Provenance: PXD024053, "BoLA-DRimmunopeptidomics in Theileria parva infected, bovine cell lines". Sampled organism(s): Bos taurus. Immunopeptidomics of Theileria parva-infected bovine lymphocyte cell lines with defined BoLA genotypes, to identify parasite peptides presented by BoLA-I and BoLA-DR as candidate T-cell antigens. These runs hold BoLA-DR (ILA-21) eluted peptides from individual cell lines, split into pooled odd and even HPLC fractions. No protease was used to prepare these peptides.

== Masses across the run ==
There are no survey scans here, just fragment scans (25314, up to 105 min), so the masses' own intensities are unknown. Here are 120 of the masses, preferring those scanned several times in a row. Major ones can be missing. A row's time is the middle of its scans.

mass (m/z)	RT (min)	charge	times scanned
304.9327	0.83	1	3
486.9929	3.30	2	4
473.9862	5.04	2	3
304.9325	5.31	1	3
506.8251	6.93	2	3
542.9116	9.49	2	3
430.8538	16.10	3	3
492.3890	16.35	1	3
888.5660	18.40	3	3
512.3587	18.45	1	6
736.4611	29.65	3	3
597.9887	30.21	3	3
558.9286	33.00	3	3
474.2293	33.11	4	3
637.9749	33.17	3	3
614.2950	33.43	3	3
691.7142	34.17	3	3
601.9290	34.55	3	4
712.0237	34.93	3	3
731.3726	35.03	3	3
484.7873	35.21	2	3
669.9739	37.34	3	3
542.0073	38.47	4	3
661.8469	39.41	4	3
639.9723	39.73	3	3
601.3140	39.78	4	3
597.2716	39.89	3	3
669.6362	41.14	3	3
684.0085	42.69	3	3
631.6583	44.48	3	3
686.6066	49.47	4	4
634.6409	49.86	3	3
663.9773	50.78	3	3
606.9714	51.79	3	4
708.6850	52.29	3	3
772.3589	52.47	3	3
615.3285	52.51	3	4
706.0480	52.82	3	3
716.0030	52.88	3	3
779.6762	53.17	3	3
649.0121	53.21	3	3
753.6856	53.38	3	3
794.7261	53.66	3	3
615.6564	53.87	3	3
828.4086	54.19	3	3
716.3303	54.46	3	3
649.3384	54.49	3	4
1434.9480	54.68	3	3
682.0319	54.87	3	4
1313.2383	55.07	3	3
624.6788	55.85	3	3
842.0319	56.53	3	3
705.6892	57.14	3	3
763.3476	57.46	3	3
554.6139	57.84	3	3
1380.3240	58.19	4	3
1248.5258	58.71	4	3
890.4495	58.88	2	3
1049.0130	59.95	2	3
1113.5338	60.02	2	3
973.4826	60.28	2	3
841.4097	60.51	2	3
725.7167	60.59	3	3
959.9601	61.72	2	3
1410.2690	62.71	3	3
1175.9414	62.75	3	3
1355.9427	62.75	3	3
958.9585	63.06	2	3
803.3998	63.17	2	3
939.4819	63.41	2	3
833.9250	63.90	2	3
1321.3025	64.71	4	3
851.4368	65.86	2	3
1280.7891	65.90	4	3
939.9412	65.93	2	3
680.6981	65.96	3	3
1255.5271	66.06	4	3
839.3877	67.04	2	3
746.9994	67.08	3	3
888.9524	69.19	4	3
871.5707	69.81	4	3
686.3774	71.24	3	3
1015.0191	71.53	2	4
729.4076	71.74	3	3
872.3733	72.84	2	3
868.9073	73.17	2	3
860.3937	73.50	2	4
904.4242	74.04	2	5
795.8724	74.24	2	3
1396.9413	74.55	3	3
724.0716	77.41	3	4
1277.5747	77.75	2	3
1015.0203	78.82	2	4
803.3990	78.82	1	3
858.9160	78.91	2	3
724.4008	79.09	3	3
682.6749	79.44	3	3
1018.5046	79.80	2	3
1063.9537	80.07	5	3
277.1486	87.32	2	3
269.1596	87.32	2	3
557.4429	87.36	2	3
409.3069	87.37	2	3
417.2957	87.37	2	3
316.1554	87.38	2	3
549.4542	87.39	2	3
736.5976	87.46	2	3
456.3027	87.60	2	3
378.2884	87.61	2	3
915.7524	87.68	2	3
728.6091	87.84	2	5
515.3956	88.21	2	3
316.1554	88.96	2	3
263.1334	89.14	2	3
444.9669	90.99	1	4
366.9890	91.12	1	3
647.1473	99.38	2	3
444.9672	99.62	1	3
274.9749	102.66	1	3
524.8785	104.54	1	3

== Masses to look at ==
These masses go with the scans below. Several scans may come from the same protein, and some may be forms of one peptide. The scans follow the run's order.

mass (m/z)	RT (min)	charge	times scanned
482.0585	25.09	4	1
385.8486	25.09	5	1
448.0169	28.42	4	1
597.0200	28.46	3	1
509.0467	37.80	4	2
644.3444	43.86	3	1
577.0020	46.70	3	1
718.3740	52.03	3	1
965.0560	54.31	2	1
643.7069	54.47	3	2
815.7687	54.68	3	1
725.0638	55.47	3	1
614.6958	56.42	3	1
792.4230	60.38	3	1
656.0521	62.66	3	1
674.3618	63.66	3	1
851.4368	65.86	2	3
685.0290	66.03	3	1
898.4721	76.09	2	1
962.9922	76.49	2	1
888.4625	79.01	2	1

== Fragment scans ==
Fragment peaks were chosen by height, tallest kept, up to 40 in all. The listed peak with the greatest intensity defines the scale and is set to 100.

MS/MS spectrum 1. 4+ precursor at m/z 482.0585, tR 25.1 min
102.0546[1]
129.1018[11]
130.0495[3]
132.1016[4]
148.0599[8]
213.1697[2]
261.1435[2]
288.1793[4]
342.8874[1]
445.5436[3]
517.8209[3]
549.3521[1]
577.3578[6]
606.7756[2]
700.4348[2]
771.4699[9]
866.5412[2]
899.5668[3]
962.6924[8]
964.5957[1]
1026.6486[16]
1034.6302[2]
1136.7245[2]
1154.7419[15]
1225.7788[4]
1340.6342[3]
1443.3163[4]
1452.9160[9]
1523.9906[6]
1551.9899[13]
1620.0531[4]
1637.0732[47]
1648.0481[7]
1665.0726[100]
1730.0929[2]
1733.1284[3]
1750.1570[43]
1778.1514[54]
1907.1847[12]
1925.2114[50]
Plausible peptides:
  GRVRTKTVKKAARVIIE: 0.90
Assigned peaks:
102.0546,imm. E
130.0495,y1-H2O
148.0599,y1
261.1435,y2
342.8874,b9³⁺
700.4348,y6
771.4699,y7
899.5668,y8
1026.6486,b9
1136.7245,b10-H2O
1154.7419,b10
1225.7788,b11
1452.9160,b13
1523.9906,a14
1551.9899,b14
1637.0732,a15
1648.0481,b15-NH3
1665.0726,b15
1750.1570,a16
1778.1514,b16
1925.2114,prec

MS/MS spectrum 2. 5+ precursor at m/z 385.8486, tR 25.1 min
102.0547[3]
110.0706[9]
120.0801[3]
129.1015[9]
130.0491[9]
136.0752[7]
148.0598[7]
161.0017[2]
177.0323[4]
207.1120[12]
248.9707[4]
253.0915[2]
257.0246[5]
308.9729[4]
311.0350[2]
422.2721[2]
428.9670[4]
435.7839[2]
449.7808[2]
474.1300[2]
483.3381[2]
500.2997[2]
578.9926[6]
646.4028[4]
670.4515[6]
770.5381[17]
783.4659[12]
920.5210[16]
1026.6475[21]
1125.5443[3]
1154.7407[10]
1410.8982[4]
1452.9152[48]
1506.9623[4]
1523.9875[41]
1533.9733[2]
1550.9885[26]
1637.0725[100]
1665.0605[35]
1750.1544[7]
Same neutral mass as scan 1, at another charge and at about the same time. The peaks in common include scan 1's b9, b10, b13, b15 and y1.
Plausible peptides:
  GRVRTKTVKKAARVIIE: 0.90
Assigned peaks:
102.0547,imm. E
130.0491,y1-H2O
148.0598,y1
449.7808,b8²⁺
1026.6475,b9
1154.7407,b10
1452.9152,b13
1533.9733,b14-H2O
1637.0725,a15
1665.0605,b15

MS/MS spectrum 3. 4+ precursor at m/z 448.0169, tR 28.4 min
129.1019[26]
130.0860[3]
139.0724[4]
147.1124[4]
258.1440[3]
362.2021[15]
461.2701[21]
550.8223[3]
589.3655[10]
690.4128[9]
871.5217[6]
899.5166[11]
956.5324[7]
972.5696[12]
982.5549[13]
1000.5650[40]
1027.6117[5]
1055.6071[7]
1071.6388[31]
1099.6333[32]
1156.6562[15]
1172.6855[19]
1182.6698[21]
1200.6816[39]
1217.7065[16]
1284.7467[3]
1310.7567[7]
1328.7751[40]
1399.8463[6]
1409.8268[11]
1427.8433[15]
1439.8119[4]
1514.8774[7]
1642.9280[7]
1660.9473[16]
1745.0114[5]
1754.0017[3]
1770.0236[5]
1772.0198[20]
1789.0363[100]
Plausible peptides:
  GPRTFRAITVTKVSQK: 0.99
Assigned peaks:
129.1019,y1-H2O
130.0860,y1-NH3
147.1124,y1
258.1440,y2-NH3
362.2021,y3
461.2701,y4
589.3655,y5
690.4128,y6
871.5217,a8
899.5166,b8
972.5696,a9
982.5549,b9-H2O
1000.5650,b9
1071.6388,a10
1099.6333,b10
1172.6855,a11
1182.6698,b11-H2O
1200.6816,b11
1310.7567,b12-H2O
1328.7751,b12
1399.8463,a13
1409.8268,b13-H2O
1427.8433,b13
1514.8774,b14
1642.9280,b15
1789.0363,prec

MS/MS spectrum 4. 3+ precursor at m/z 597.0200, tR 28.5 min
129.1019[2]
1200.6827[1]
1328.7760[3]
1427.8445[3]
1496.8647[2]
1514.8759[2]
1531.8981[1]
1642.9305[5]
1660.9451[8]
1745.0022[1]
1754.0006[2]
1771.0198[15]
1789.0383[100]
The same neutral mass as scan 3, in a different charge state and at about the same time. The peaks in common include that scan's b11, b12, b13, b14 and b15.
Plausible peptides:
  GPRTFRAITVTKVSQK: 0.90
Assigned peaks:
129.1019,y1-H2O
1200.6827,b11
1328.7760,b12
1427.8445,b13
1496.8647,b14-H2O
1514.8759,b14
1642.9305,b15
1789.0383,prec

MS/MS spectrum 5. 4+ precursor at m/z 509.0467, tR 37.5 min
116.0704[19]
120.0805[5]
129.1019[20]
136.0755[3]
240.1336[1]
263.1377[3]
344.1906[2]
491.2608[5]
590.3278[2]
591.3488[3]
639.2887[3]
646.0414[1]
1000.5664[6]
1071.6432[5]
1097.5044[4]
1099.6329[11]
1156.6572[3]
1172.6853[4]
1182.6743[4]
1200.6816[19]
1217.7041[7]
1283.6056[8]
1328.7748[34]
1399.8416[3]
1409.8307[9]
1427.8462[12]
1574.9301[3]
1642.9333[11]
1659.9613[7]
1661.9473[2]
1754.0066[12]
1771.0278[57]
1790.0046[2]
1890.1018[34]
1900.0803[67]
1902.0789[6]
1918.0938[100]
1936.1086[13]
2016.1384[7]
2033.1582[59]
Against scan 3, the neutral mass is about 244.12 Da heavier. Recurring here: that scan's b9, b10, b11, b12, b13 and b15.
Plausible peptides:
  GPRTFRAITVTKVSQKFP: 0.90
Assigned peaks:
116.0704,y1
120.0805,imm. F
263.1377,y2
344.1906,y6-H2O²⁺
491.2608,internal SQKF
1000.5664,b9
1071.6432,a10
1099.6329,b10
1172.6853,a11
1182.6743,b11-H2O
1200.6816,b11
1328.7748,b12
1399.8416,a13
1409.8307,b13-H2O
1427.8462,b13
1642.9333,b15
1754.0066,b16-NH3
1771.0278,b16
1890.1018,a17
1900.0803,b17-H2O
1918.0938,b17
2033.1582,prec

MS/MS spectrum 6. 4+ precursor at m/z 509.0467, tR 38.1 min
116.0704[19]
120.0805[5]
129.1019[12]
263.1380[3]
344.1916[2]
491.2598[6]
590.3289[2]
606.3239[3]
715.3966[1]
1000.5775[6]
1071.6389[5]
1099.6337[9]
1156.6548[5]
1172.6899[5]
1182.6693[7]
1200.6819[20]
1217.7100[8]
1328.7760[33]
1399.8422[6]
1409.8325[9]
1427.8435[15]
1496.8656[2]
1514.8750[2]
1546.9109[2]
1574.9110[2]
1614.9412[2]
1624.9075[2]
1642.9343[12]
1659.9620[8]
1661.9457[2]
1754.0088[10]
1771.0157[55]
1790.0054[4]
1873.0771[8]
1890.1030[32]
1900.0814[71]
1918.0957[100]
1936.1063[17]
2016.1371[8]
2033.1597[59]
Same precursor as scan 5. Shared peaks include scan 5's b11, b12, b13, b15, b16, b17, y1 and y2.
Plausible peptides:
  GPRTFRAITVTKVSQKFP: 0.99
Assigned peaks:
116.0704,y1
120.0805,imm. F
263.1380,y2
344.1916,y6-H2O²⁺
491.2598,internal SQKF
606.3239,y5
715.3966,b6
1071.6389,a10
1099.6337,b10
1172.6899,a11
1182.6693,b11-H2O
1200.6819,b11
1328.7760,b12
1399.8422,a13
1409.8325,b13-H2O
1427.8435,b13
1496.8656,b14-H2O
1514.8750,b14
1614.9412,a15
1642.9343,b15
1754.0088,b16-NH3
1771.0157,b16
1890.1030,a17
1900.0814,b17-H2O
1918.0957,b17
2033.1597,prec

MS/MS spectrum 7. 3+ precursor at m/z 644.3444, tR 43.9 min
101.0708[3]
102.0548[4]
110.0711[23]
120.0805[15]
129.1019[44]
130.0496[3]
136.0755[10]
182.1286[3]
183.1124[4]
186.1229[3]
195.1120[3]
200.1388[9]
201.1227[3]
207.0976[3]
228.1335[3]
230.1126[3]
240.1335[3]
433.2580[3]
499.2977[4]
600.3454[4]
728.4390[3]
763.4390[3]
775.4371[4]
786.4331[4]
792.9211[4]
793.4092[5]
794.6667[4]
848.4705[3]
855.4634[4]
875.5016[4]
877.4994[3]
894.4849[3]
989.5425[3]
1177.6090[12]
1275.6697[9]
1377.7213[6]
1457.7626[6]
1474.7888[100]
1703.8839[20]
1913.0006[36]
Plausible peptides:
  QVTQPTVGMNFKTPRGAV: 0.99
Assigned peaks:
101.0708,a1
120.0805,imm. F
183.1124,internal VT-H2O
200.1388,a2
201.1227,internal VT
228.1335,b2
230.1126,internal TQ
499.2977,y5
600.3454,y6
728.4390,y7
792.9211,y15-H2O²⁺
793.4092,b8-H2O
875.5016,y8
989.5425,y9
1177.6090,y11
1377.7213,y13
1457.7626,y14-NH3
1474.7888,y14
1703.8839,y16

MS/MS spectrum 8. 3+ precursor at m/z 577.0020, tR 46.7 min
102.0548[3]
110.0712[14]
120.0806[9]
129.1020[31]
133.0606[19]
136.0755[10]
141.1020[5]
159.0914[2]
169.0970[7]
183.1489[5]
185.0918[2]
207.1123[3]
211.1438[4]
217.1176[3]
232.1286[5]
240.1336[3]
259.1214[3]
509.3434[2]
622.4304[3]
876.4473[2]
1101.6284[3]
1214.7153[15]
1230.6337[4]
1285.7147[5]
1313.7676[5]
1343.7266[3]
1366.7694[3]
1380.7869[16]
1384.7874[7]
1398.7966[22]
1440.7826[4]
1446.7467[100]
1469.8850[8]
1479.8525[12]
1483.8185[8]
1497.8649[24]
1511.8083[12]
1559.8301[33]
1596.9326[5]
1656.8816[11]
Plausible peptides:
  IPVKALKYSVDPSVVN: 0.90
Assigned peaks:
133.0606,y1
136.0755,imm. Y
183.1489,a2
211.1438,b2
232.1286,y2
509.3434,b5
622.4304,b6
1214.7153,b11
1380.7869,b13-H2O
1398.7966,b13
1479.8525,b14-H2O
1497.8649,b14
1596.9326,b15

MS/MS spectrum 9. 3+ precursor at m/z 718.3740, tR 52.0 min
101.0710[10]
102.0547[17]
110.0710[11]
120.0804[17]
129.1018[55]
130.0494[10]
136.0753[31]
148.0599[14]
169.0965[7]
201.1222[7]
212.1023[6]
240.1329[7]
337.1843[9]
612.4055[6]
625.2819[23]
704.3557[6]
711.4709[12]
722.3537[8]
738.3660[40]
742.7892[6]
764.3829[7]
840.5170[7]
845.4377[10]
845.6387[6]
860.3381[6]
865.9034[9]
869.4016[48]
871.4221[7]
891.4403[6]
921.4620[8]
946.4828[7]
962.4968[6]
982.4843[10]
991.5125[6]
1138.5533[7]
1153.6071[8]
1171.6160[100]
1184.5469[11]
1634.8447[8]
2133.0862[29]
Plausible peptides:
  KLKEIVEESDIMLKEGYE: 0.99
Assigned peaks:
102.0547,imm. E
130.0494,y1-H2O
136.0753,imm. Y
148.0599,y1
612.4055,b5
625.2819,y5
711.4709,b6
738.3660,y6
840.5170,b7
869.4016,y7
982.4843,y8
1153.6071,b10-H2O
1171.6160,b10
1184.5469,y10

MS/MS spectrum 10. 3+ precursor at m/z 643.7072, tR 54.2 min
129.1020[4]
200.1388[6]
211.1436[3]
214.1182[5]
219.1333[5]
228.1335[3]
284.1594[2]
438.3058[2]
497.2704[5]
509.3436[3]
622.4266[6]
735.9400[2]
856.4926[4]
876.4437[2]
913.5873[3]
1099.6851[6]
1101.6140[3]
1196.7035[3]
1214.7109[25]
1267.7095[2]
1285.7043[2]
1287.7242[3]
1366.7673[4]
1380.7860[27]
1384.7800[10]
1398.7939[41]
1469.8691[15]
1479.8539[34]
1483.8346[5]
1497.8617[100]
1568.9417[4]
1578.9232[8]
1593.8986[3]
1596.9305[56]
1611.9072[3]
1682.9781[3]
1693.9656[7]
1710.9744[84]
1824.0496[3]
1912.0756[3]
Against scan 8, this peptide measures about 200.12 Da heavier. The peaks in common include that scan's b2, b5, b6, b11, b13, b14 and b15.
Plausible peptides:
  IPVKALKYSVDPSVVNIS: 0.99
Assigned peaks:
200.1388,internal KA
211.1436,b2
214.1182,internal VN
219.1333,y2
228.1335,internal NI
284.1594,internal PSV
438.3058,b4
497.2704,internal PSVVN
509.3436,b5
622.4266,b6
913.5873,b8
1099.6851,b10
1196.7035,b11-H2O
1214.7109,b11
1380.7860,b13-H2O
1398.7939,b13
1469.8691,a14
1479.8539,b14-H2O
1497.8617,b14
1568.9417,a15
1578.9232,b15-H2O
1596.9305,b15
1682.9781,a16
1710.9744,b16
1824.0496,b17

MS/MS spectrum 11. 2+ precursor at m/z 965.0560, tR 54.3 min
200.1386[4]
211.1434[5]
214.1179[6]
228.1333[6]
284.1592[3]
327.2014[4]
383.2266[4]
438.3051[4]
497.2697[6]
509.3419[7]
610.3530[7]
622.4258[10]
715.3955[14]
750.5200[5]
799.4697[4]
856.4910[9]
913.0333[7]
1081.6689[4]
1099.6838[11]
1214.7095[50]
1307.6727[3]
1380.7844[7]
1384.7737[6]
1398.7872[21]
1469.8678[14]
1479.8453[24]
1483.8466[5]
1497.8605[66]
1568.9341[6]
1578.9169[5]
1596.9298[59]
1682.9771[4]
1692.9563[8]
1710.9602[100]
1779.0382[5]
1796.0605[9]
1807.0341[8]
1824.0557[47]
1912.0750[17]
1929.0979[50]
The same neutral mass as scan 10, in a different charge state and at about the same time. Shared peaks include that scan's b6, b10, b11, b13, b14, b15, b16 and b17.
Plausible peptides:
  IPVKALKYSVDPSVVNIS: 0.99
Assigned peaks:
200.1386,internal KA
211.1434,b2
214.1179,internal VN
228.1333,internal NI
284.1592,internal PSV
327.2014,internal VNI
383.2266,internal PSVV
438.3051,b4
497.2697,internal PSVVN
509.3419,b5
610.3530,internal PSVVNI
622.4258,b6
715.3955,y7
750.5200,b7
1081.6689,b10-H2O
1099.6838,b10
1214.7095,b11
1307.6727,y12
1380.7844,b13-H2O
1398.7872,b13
1469.8678,a14
1479.8453,b14-H2O
1497.8605,b14
1568.9341,a15
1578.9169,b15-H2O
1596.9298,b15
1682.9771,a16
1692.9563,b16-H2O
1710.9602,b16
1796.0605,a17
1807.0341,b17-NH3
1824.0557,b17
1929.0979,prec

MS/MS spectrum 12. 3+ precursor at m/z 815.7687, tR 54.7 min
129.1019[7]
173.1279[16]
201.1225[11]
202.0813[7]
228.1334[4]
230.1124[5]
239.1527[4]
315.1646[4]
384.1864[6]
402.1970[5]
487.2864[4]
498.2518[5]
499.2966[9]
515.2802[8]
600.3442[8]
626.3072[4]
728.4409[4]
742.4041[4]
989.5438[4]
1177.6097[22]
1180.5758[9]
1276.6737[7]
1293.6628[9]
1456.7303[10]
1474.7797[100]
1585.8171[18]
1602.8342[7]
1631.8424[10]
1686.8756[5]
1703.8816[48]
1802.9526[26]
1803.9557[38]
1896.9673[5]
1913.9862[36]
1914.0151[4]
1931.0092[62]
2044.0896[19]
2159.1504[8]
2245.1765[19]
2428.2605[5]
Compared with scan 7, this peptide measures about 514.27 Da heavier. Recurring here: that scan's y5, y6, y7, y9, y11, y14 and y16. Moved by the same mass: scan 7's b2 to 742.4041 (b7 here).
Plausible peptides:
  SLSNLQVTQPTVGMNFKTPRGAV: 0.99
Assigned peaks:
173.1279,a2
201.1225,b2
202.0813,internal SN
228.1334,y3-H2O
230.1124,internal TQ
315.1646,internal LSN
384.1864,b4-H2O
402.1970,b4
487.2864,a5
498.2518,b5-NH3
499.2966,y5
515.2802,b5
600.3442,y6
626.3072,b6-NH3
728.4409,y7
742.4041,b7
989.5438,y9
1177.6097,y11
1276.6737,y12
1456.7303,b14
1474.7797,y14
1585.8171,y15-NH3
1602.8342,y15
1703.8816,y16
1802.9526,y17
1803.9557,y17 iso1
1913.9862,y18-NH3
1931.0092,y18
2245.1765,y21

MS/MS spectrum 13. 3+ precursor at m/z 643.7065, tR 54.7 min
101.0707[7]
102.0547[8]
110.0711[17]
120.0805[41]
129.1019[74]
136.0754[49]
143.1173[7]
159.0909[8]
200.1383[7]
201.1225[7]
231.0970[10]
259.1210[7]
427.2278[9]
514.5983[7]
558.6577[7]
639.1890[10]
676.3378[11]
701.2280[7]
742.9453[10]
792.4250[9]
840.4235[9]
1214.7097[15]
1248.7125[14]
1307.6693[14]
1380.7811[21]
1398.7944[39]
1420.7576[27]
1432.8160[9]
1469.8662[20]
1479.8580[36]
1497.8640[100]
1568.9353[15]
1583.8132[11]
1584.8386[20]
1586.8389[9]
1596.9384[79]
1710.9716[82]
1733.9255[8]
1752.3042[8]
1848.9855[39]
Same neutral mass as scan 11, at another charge and at about the same time. Shared peaks include scan 11's b11, b13, b14, b15, b16 and y12.
Plausible peptides:
  IPVKALKYSVDPSVVNIS: 0.90
Assigned peaks:
136.0754,imm. Y
200.1383,internal KA
201.1225,y2-H2O
1214.7097,b11
1307.6693,y12
1380.7811,b13-H2O
1398.7944,b13
1420.7576,y13
1469.8662,a14
1479.8580,b14-H2O
1497.8640,b14
1568.9353,a15
1596.9384,b15
1710.9716,b16

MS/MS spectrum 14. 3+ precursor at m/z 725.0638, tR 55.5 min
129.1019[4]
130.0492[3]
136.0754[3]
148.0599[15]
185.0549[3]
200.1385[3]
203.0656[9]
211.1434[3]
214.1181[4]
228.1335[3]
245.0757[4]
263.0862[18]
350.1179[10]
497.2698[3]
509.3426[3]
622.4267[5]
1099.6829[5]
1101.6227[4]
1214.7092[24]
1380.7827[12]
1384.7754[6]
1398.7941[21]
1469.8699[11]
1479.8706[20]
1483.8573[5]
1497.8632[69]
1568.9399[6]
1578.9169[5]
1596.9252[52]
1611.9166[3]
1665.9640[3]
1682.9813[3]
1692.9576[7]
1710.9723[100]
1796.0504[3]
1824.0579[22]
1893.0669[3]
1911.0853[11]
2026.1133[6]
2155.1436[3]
Relative to scan 10, this peptide measures about 244.07 Da heavier. The peaks in common include scan 10's b6, b10, b11, b13, b14, b15, b16 and b17.
Plausible peptides:
  IPVKALKYSVDPSVVNISDE: 0.99
Assigned peaks:
130.0492,y1-H2O
136.0754,imm. Y
148.0599,y1
185.0549,internal SD-H2O
200.1385,internal KA
203.0656,internal SD
211.1434,b2
214.1181,internal VN
228.1335,internal NI
245.0757,y2-H2O
263.0862,y2
350.1179,y3
497.2698,internal PSVVN
509.3426,b5
622.4267,b6
1099.6829,b10
1214.7092,b11
1380.7827,b13-H2O
1398.7941,b13
1469.8699,a14
1497.8632,b14
1568.9399,a15
1578.9169,b15-H2O
1596.9252,b15
1682.9813,a16
1692.9576,b16-H2O
1710.9723,b16
1796.0504,a17
1824.0579,b17
1893.0669,b18-H2O
1911.0853,b18
2026.1133,b19

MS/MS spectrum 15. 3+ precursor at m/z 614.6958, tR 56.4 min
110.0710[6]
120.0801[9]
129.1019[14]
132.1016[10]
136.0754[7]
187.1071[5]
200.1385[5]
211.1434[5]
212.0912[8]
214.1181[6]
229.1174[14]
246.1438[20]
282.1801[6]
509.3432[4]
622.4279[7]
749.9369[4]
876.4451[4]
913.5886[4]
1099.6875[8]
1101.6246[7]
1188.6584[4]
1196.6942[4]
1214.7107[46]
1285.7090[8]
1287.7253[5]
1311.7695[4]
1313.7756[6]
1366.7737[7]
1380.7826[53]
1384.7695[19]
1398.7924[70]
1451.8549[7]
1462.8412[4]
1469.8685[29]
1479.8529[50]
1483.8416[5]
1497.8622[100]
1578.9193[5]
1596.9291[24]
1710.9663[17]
Against scan 11, the neutral mass is about 87.03 Da lighter. The peaks in common include that scan's b5, b6, b10, b11, b13, b14, b15 and b16.
Plausible peptides:
  IPVKALKYSVDPSVVNI: 0.99
Assigned peaks:
132.1016,y1
136.0754,imm. Y
187.1071,internal SV
200.1385,internal KA
211.1434,b2
214.1181,internal VN
229.1174,y2-NH3
246.1438,y2
509.3432,b5
622.4279,b6
913.5886,b8
1099.6875,b10
1196.6942,b11-H2O
1214.7107,b11
1311.7695,b12
1380.7826,b13-H2O
1398.7924,b13
1469.8685,a14
1479.8529,b14-H2O
1497.8622,b14
1578.9193,b15-H2O
1596.9291,b15
1710.9663,b16

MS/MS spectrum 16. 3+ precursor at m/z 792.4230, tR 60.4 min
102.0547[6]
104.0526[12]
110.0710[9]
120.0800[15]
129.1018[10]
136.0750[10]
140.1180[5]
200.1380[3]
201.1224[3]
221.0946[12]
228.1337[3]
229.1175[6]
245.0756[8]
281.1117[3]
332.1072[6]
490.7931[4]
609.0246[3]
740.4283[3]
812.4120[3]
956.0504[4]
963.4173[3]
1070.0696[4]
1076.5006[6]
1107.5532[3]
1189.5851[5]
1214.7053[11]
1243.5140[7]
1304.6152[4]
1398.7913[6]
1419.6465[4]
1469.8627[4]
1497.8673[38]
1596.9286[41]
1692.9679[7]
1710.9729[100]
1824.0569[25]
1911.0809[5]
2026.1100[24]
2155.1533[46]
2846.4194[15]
Compared with scan 14, the neutral mass is about 202.08 Da heavier. The peaks in common include that scan's b11, b13, b14, b15, b16, b17, b18 and b19.
Plausible peptides:
  IPVKALKYSVDPSVVNISDEMA: 0.90
Assigned peaks:
102.0547,imm. E
104.0526,imm. M
136.0750,imm. Y
200.1380,internal KA
201.1224,internal IS
221.0946,y2
228.1337,internal NI
245.0756,internal DE
332.1072,internal SDE
740.4283,b14-H2O²⁺
956.0504,b18²⁺
1214.7053,b11
1398.7913,b13
1469.8627,a14
1497.8673,b14
1596.9286,b15
1692.9679,b16-H2O
1710.9729,b16
1824.0569,b17
1911.0809,b18
2026.1100,b19
2155.1533,b20

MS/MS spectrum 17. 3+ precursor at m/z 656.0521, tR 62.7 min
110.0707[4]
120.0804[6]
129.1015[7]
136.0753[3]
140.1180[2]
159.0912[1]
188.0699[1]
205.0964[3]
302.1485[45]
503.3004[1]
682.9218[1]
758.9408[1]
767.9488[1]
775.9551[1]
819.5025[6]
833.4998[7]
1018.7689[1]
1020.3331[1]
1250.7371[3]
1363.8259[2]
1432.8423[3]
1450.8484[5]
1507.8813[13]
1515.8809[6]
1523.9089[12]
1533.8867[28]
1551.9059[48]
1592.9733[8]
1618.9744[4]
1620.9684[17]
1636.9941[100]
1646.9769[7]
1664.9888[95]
Plausible peptides:
  LRLLFLSRNHLSTIPW: 0.90
Assigned peaks:
110.0707,imm. H
120.0804,imm. F
159.0912,imm. W
205.0964,y1
302.1485,y2
767.9488,b13-NH3²⁺
1250.7371,b10
1363.8259,b11
1432.8423,b12-H2O
1450.8484,b12
1523.9089,a13
1533.8867,b13-H2O
1551.9059,b13
1636.9941,a14
1646.9769,b14-H2O
1664.9888,b14

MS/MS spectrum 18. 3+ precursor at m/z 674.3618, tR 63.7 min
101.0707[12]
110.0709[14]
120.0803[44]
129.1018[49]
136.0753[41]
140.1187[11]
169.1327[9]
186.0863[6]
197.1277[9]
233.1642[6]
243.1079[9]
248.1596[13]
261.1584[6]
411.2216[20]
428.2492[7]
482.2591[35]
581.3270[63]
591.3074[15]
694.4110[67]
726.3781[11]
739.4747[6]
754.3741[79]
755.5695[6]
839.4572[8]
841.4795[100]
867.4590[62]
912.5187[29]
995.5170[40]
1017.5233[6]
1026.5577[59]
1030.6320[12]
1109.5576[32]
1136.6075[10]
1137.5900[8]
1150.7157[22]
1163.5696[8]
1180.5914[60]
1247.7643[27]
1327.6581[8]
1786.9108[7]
Plausible peptides:
  KLGEYYLQNAFLVAYTK: 0.99
Assigned peaks:
101.0707,imm. Q
120.0803,imm. F
129.1018,y1-H2O
136.0753,imm. Y
186.0863,internal NA
233.1642,internal FL-CO
243.1079,internal QN
248.1596,y2
261.1584,internal FL
411.2216,y3
428.2492,b4
482.2591,y4
581.3270,y5
591.3074,b5
694.4110,y6
726.3781,a6
754.3741,b6
839.4572,a7
841.4795,y7
867.4590,b7
912.5187,y8
995.5170,b8
1026.5577,y9
1109.5576,b9
1136.6075,y10-H2O
1137.5900,y10-NH3
1163.5696,b10-NH3
1180.5914,b10
1327.6581,b11

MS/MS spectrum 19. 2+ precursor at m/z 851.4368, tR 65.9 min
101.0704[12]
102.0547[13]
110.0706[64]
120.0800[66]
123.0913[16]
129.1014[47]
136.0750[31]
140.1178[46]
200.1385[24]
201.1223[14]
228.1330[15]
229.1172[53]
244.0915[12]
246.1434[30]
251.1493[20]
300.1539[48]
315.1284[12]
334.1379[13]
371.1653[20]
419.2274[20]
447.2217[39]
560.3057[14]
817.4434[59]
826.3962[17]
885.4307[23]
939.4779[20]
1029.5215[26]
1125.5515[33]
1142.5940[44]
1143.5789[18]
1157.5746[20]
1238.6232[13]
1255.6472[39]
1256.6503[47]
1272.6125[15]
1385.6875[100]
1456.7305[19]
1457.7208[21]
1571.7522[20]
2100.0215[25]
Plausible peptides:
  LDAFLKEPDLNEANL: 0.99
Assigned peaks:
102.0547,imm. E
120.0800,imm. F
201.1223,a2
228.1330,y2-H2O
229.1172,b2
244.0915,internal NE
246.1434,y2
300.1539,b3
315.1284,internal NEA
334.1379,internal DAF
419.2274,a4
447.2217,b4
560.3057,b5
817.4434,b7
885.4307,y8
1029.5215,b9
1142.5940,b10
1255.6472,y11
1256.6503,b11
1385.6875,b12
1456.7305,b13
1571.7522,y14-NH3

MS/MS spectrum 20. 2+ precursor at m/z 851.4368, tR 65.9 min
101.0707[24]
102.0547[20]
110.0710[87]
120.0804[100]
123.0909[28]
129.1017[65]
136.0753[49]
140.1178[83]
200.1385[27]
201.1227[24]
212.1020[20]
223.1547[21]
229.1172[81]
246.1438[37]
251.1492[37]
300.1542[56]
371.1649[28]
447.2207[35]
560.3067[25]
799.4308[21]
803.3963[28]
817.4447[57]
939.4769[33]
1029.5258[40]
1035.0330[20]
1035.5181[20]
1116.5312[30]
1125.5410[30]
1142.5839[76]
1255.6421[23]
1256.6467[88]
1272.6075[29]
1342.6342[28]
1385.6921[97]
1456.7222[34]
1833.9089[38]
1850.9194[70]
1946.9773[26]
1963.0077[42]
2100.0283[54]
The same precursor as scan 19 and at about the same time. The peaks in common include that scan's b5, b7, b9, b11, b12, b13, y2 and y11.
Plausible peptides:
  LDAFLKEPDLNEANL: 0.99
Assigned peaks:
102.0547,imm. E
120.0804,imm. F
201.1227,a2
229.1172,b2
246.1438,y2
300.1542,b3
447.2207,b4
560.3067,b5
799.4308,b7-H2O
817.4447,b7
1029.5258,b9
1125.5410,y10-NH3
1255.6421,y11
1256.6467,b11
1385.6921,b12
1456.7222,b13

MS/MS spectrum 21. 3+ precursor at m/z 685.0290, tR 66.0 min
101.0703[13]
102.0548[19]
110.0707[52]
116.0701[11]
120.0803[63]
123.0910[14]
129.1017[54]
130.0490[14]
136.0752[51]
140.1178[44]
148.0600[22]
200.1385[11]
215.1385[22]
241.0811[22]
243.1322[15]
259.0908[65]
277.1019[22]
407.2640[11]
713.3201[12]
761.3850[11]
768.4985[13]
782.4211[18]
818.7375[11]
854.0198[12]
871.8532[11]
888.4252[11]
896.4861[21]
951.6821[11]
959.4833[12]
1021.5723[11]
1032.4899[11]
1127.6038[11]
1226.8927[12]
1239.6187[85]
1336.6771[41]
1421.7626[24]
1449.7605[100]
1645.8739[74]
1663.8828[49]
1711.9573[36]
Plausible peptides:
  KEKYYAIEVDPLLTIEE: 0.90
Assigned peaks:
102.0548,imm. E
130.0490,y1-H2O
136.0752,imm. Y
148.0600,y1
215.1385,internal LT
243.1322,internal IE
259.0908,y2-H2O
277.1019,y2
896.4861,b7
1239.6187,b10
1336.6771,b11
1421.7626,a12
1449.7605,b12
1645.8739,b14-H2O
1663.8828,b14

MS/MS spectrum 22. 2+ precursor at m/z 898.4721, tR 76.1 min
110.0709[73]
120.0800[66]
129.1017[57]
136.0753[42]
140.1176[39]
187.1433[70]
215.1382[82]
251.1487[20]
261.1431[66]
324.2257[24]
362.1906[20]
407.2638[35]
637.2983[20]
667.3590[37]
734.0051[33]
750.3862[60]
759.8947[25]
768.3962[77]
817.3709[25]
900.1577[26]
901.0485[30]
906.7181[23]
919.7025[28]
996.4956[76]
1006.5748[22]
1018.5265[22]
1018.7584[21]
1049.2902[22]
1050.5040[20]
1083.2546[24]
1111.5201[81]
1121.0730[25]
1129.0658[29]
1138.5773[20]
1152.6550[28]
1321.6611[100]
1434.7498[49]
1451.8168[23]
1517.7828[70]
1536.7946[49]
Plausible peptides:
  EKYYAIEVDPLLTIE: 0.90
Assigned peaks:
136.0753,imm. Y
187.1433,internal LT-CO
215.1382,internal LT
261.1431,y2
324.2257,internal PLL
362.1906,y3
637.2983,b5-H2O
750.3862,b6-H2O
759.8947,b13-NH3²⁺
768.3962,b6
996.4956,b8
1111.5201,b9
1321.6611,b11
1434.7498,b12
1517.7828,b13-H2O

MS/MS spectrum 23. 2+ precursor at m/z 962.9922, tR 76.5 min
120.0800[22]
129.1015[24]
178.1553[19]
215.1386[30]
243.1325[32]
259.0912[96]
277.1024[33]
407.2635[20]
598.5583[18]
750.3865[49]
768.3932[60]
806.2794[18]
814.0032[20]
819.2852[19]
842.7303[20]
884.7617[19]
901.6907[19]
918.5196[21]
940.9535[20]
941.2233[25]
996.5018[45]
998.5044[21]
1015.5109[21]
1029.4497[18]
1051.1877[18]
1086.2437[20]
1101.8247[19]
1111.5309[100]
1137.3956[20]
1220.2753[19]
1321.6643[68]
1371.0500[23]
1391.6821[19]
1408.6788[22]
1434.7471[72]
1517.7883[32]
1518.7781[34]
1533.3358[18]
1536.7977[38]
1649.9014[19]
Against scan 21, the neutral mass is about 128.10 Da lighter. Shared peaks include scan 21's y2. Moved by the same mass: that scan's b7 to 768.3932 (b6 here), b10 to 1111.5309 (b9 here), b12 to 1321.6643 (b11 here).
Plausible peptides:
  EKYYAIEVDPLLTIEE: 0.85
Assigned peaks:
215.1386,internal LT
243.1325,internal IE
259.0912,y2-H2O
277.1024,y2
750.3865,b6-H2O
768.3932,b6
996.5018,b8
1111.5309,b9
1321.6643,b11
1434.7471,b12
1517.7883,b13-H2O
1518.7781,b13-NH3

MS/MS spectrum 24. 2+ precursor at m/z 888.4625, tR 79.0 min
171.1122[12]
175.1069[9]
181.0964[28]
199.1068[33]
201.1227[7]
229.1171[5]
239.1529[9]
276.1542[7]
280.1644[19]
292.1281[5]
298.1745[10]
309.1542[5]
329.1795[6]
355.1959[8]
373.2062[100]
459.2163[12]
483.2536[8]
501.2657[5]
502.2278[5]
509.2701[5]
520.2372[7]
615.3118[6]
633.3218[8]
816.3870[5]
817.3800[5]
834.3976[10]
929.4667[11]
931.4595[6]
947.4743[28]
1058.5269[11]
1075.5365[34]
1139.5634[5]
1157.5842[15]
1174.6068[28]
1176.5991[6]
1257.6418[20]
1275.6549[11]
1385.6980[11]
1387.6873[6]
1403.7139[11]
Plausible peptides:
  LDFGSLSNLQVTQPTVG: 0.99
Assigned peaks:
171.1122,internal PT-CO
175.1069,y2
181.0964,internal PT-H2O
199.1068,internal PT
201.1227,a2
229.1171,b2
276.1542,y3
280.1644,internal PTV-H2O
292.1281,internal FGS
298.1745,internal PTV
329.1795,internal QVT
355.1959,y4-H2O
373.2062,y4
483.2536,y5-H2O
501.2657,y5
502.2278,b5-H2O
520.2372,b5
615.3118,b6-H2O
633.3218,b6
816.3870,b8-H2O
834.3976,b8
929.4667,b9-H2O
947.4743,b9
1075.5365,b10
1157.5842,b11-NH3
1174.6068,b11
1257.6418,b12-H2O
1275.6549,b12
1385.6980,b13-H2O
1403.7139,b13

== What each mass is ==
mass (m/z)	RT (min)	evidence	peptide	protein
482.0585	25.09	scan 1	GRVRTKTVKKAARVIIE	RPS17
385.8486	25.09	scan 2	GRVRTKTVKKAARVIIE	RPS17
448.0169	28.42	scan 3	GPRTFRAITVTKVSQK	AFP
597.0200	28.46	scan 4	GPRTFRAITVTKVSQK	AFP
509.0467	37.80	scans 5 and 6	GPRTFRAITVTKVSQKFP	AFP
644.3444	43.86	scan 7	QVTQPTVGMNFKTPRGAV	RPS17
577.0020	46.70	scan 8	IPVKALKYSVDPSVVN	SLC4A7
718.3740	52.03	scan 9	KLKEIVEESDIMLKEGYE	NT5C3A
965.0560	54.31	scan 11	IPVKALKYSVDPSVVNIS	SLC4A7
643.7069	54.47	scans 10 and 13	IPVKALKYSVDPSVVNIS	SLC4A7
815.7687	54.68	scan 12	SLSNLQVTQPTVGMNFKTPRGAV	RPS17
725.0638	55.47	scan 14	IPVKALKYSVDPSVVNISDE	SLC4A7
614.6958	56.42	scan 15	IPVKALKYSVDPSVVNI	SLC4A7
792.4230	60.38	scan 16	IPVKALKYSVDPSVVNISDEMA	SLC4A7
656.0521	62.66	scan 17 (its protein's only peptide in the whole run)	LRLLFLSRNHLSTIPW	FLRT3 (rests on one peptide)
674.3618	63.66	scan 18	KLGEYYLQNAFLVAYTK	AFP
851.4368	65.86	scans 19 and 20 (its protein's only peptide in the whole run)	LDAFLKEPDLNEANL	PSME1 (rests on one peptide)
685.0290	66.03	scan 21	KEKYYAIEVDPLLTIEE	NT5C3A
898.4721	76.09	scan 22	EKYYAIEVDPLLTIE	NT5C3A
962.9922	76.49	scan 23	EKYYAIEVDPLLTIEE	NT5C3A
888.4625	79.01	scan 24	LDFGSLSNLQVTQPTVG	RPS17

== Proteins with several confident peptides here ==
- Scans 1, 2, 7, 12 and 24: 4 peptides of Small ribosomal subunit protein eS17 (RPS17, A5PK63). These scans cover residues 2-18 and 109-135 of its 135 residues.
- Scans 3, 4, 5, 6 and 18: 3 peptides of Alpha-fetoprotein (AFP, Q3SZ57). These scans cover residues 231-248 and 422-438 of its 610 residues.
- Scans 8, 10, 11, 13, 14, 15 and 16: 5 peptides of Anion exchange protein (SLC4A7, A0A3Q1MXN1). These scans cover residues 1184-1205 of its 1254 residues.
- Scans 9, 21, 22 and 23: 4 peptides of 5'-nucleotidase (NT5C3A, A0AAA9TWP9). These scans cover residues 123-139 and 164-181 of its 331 residues.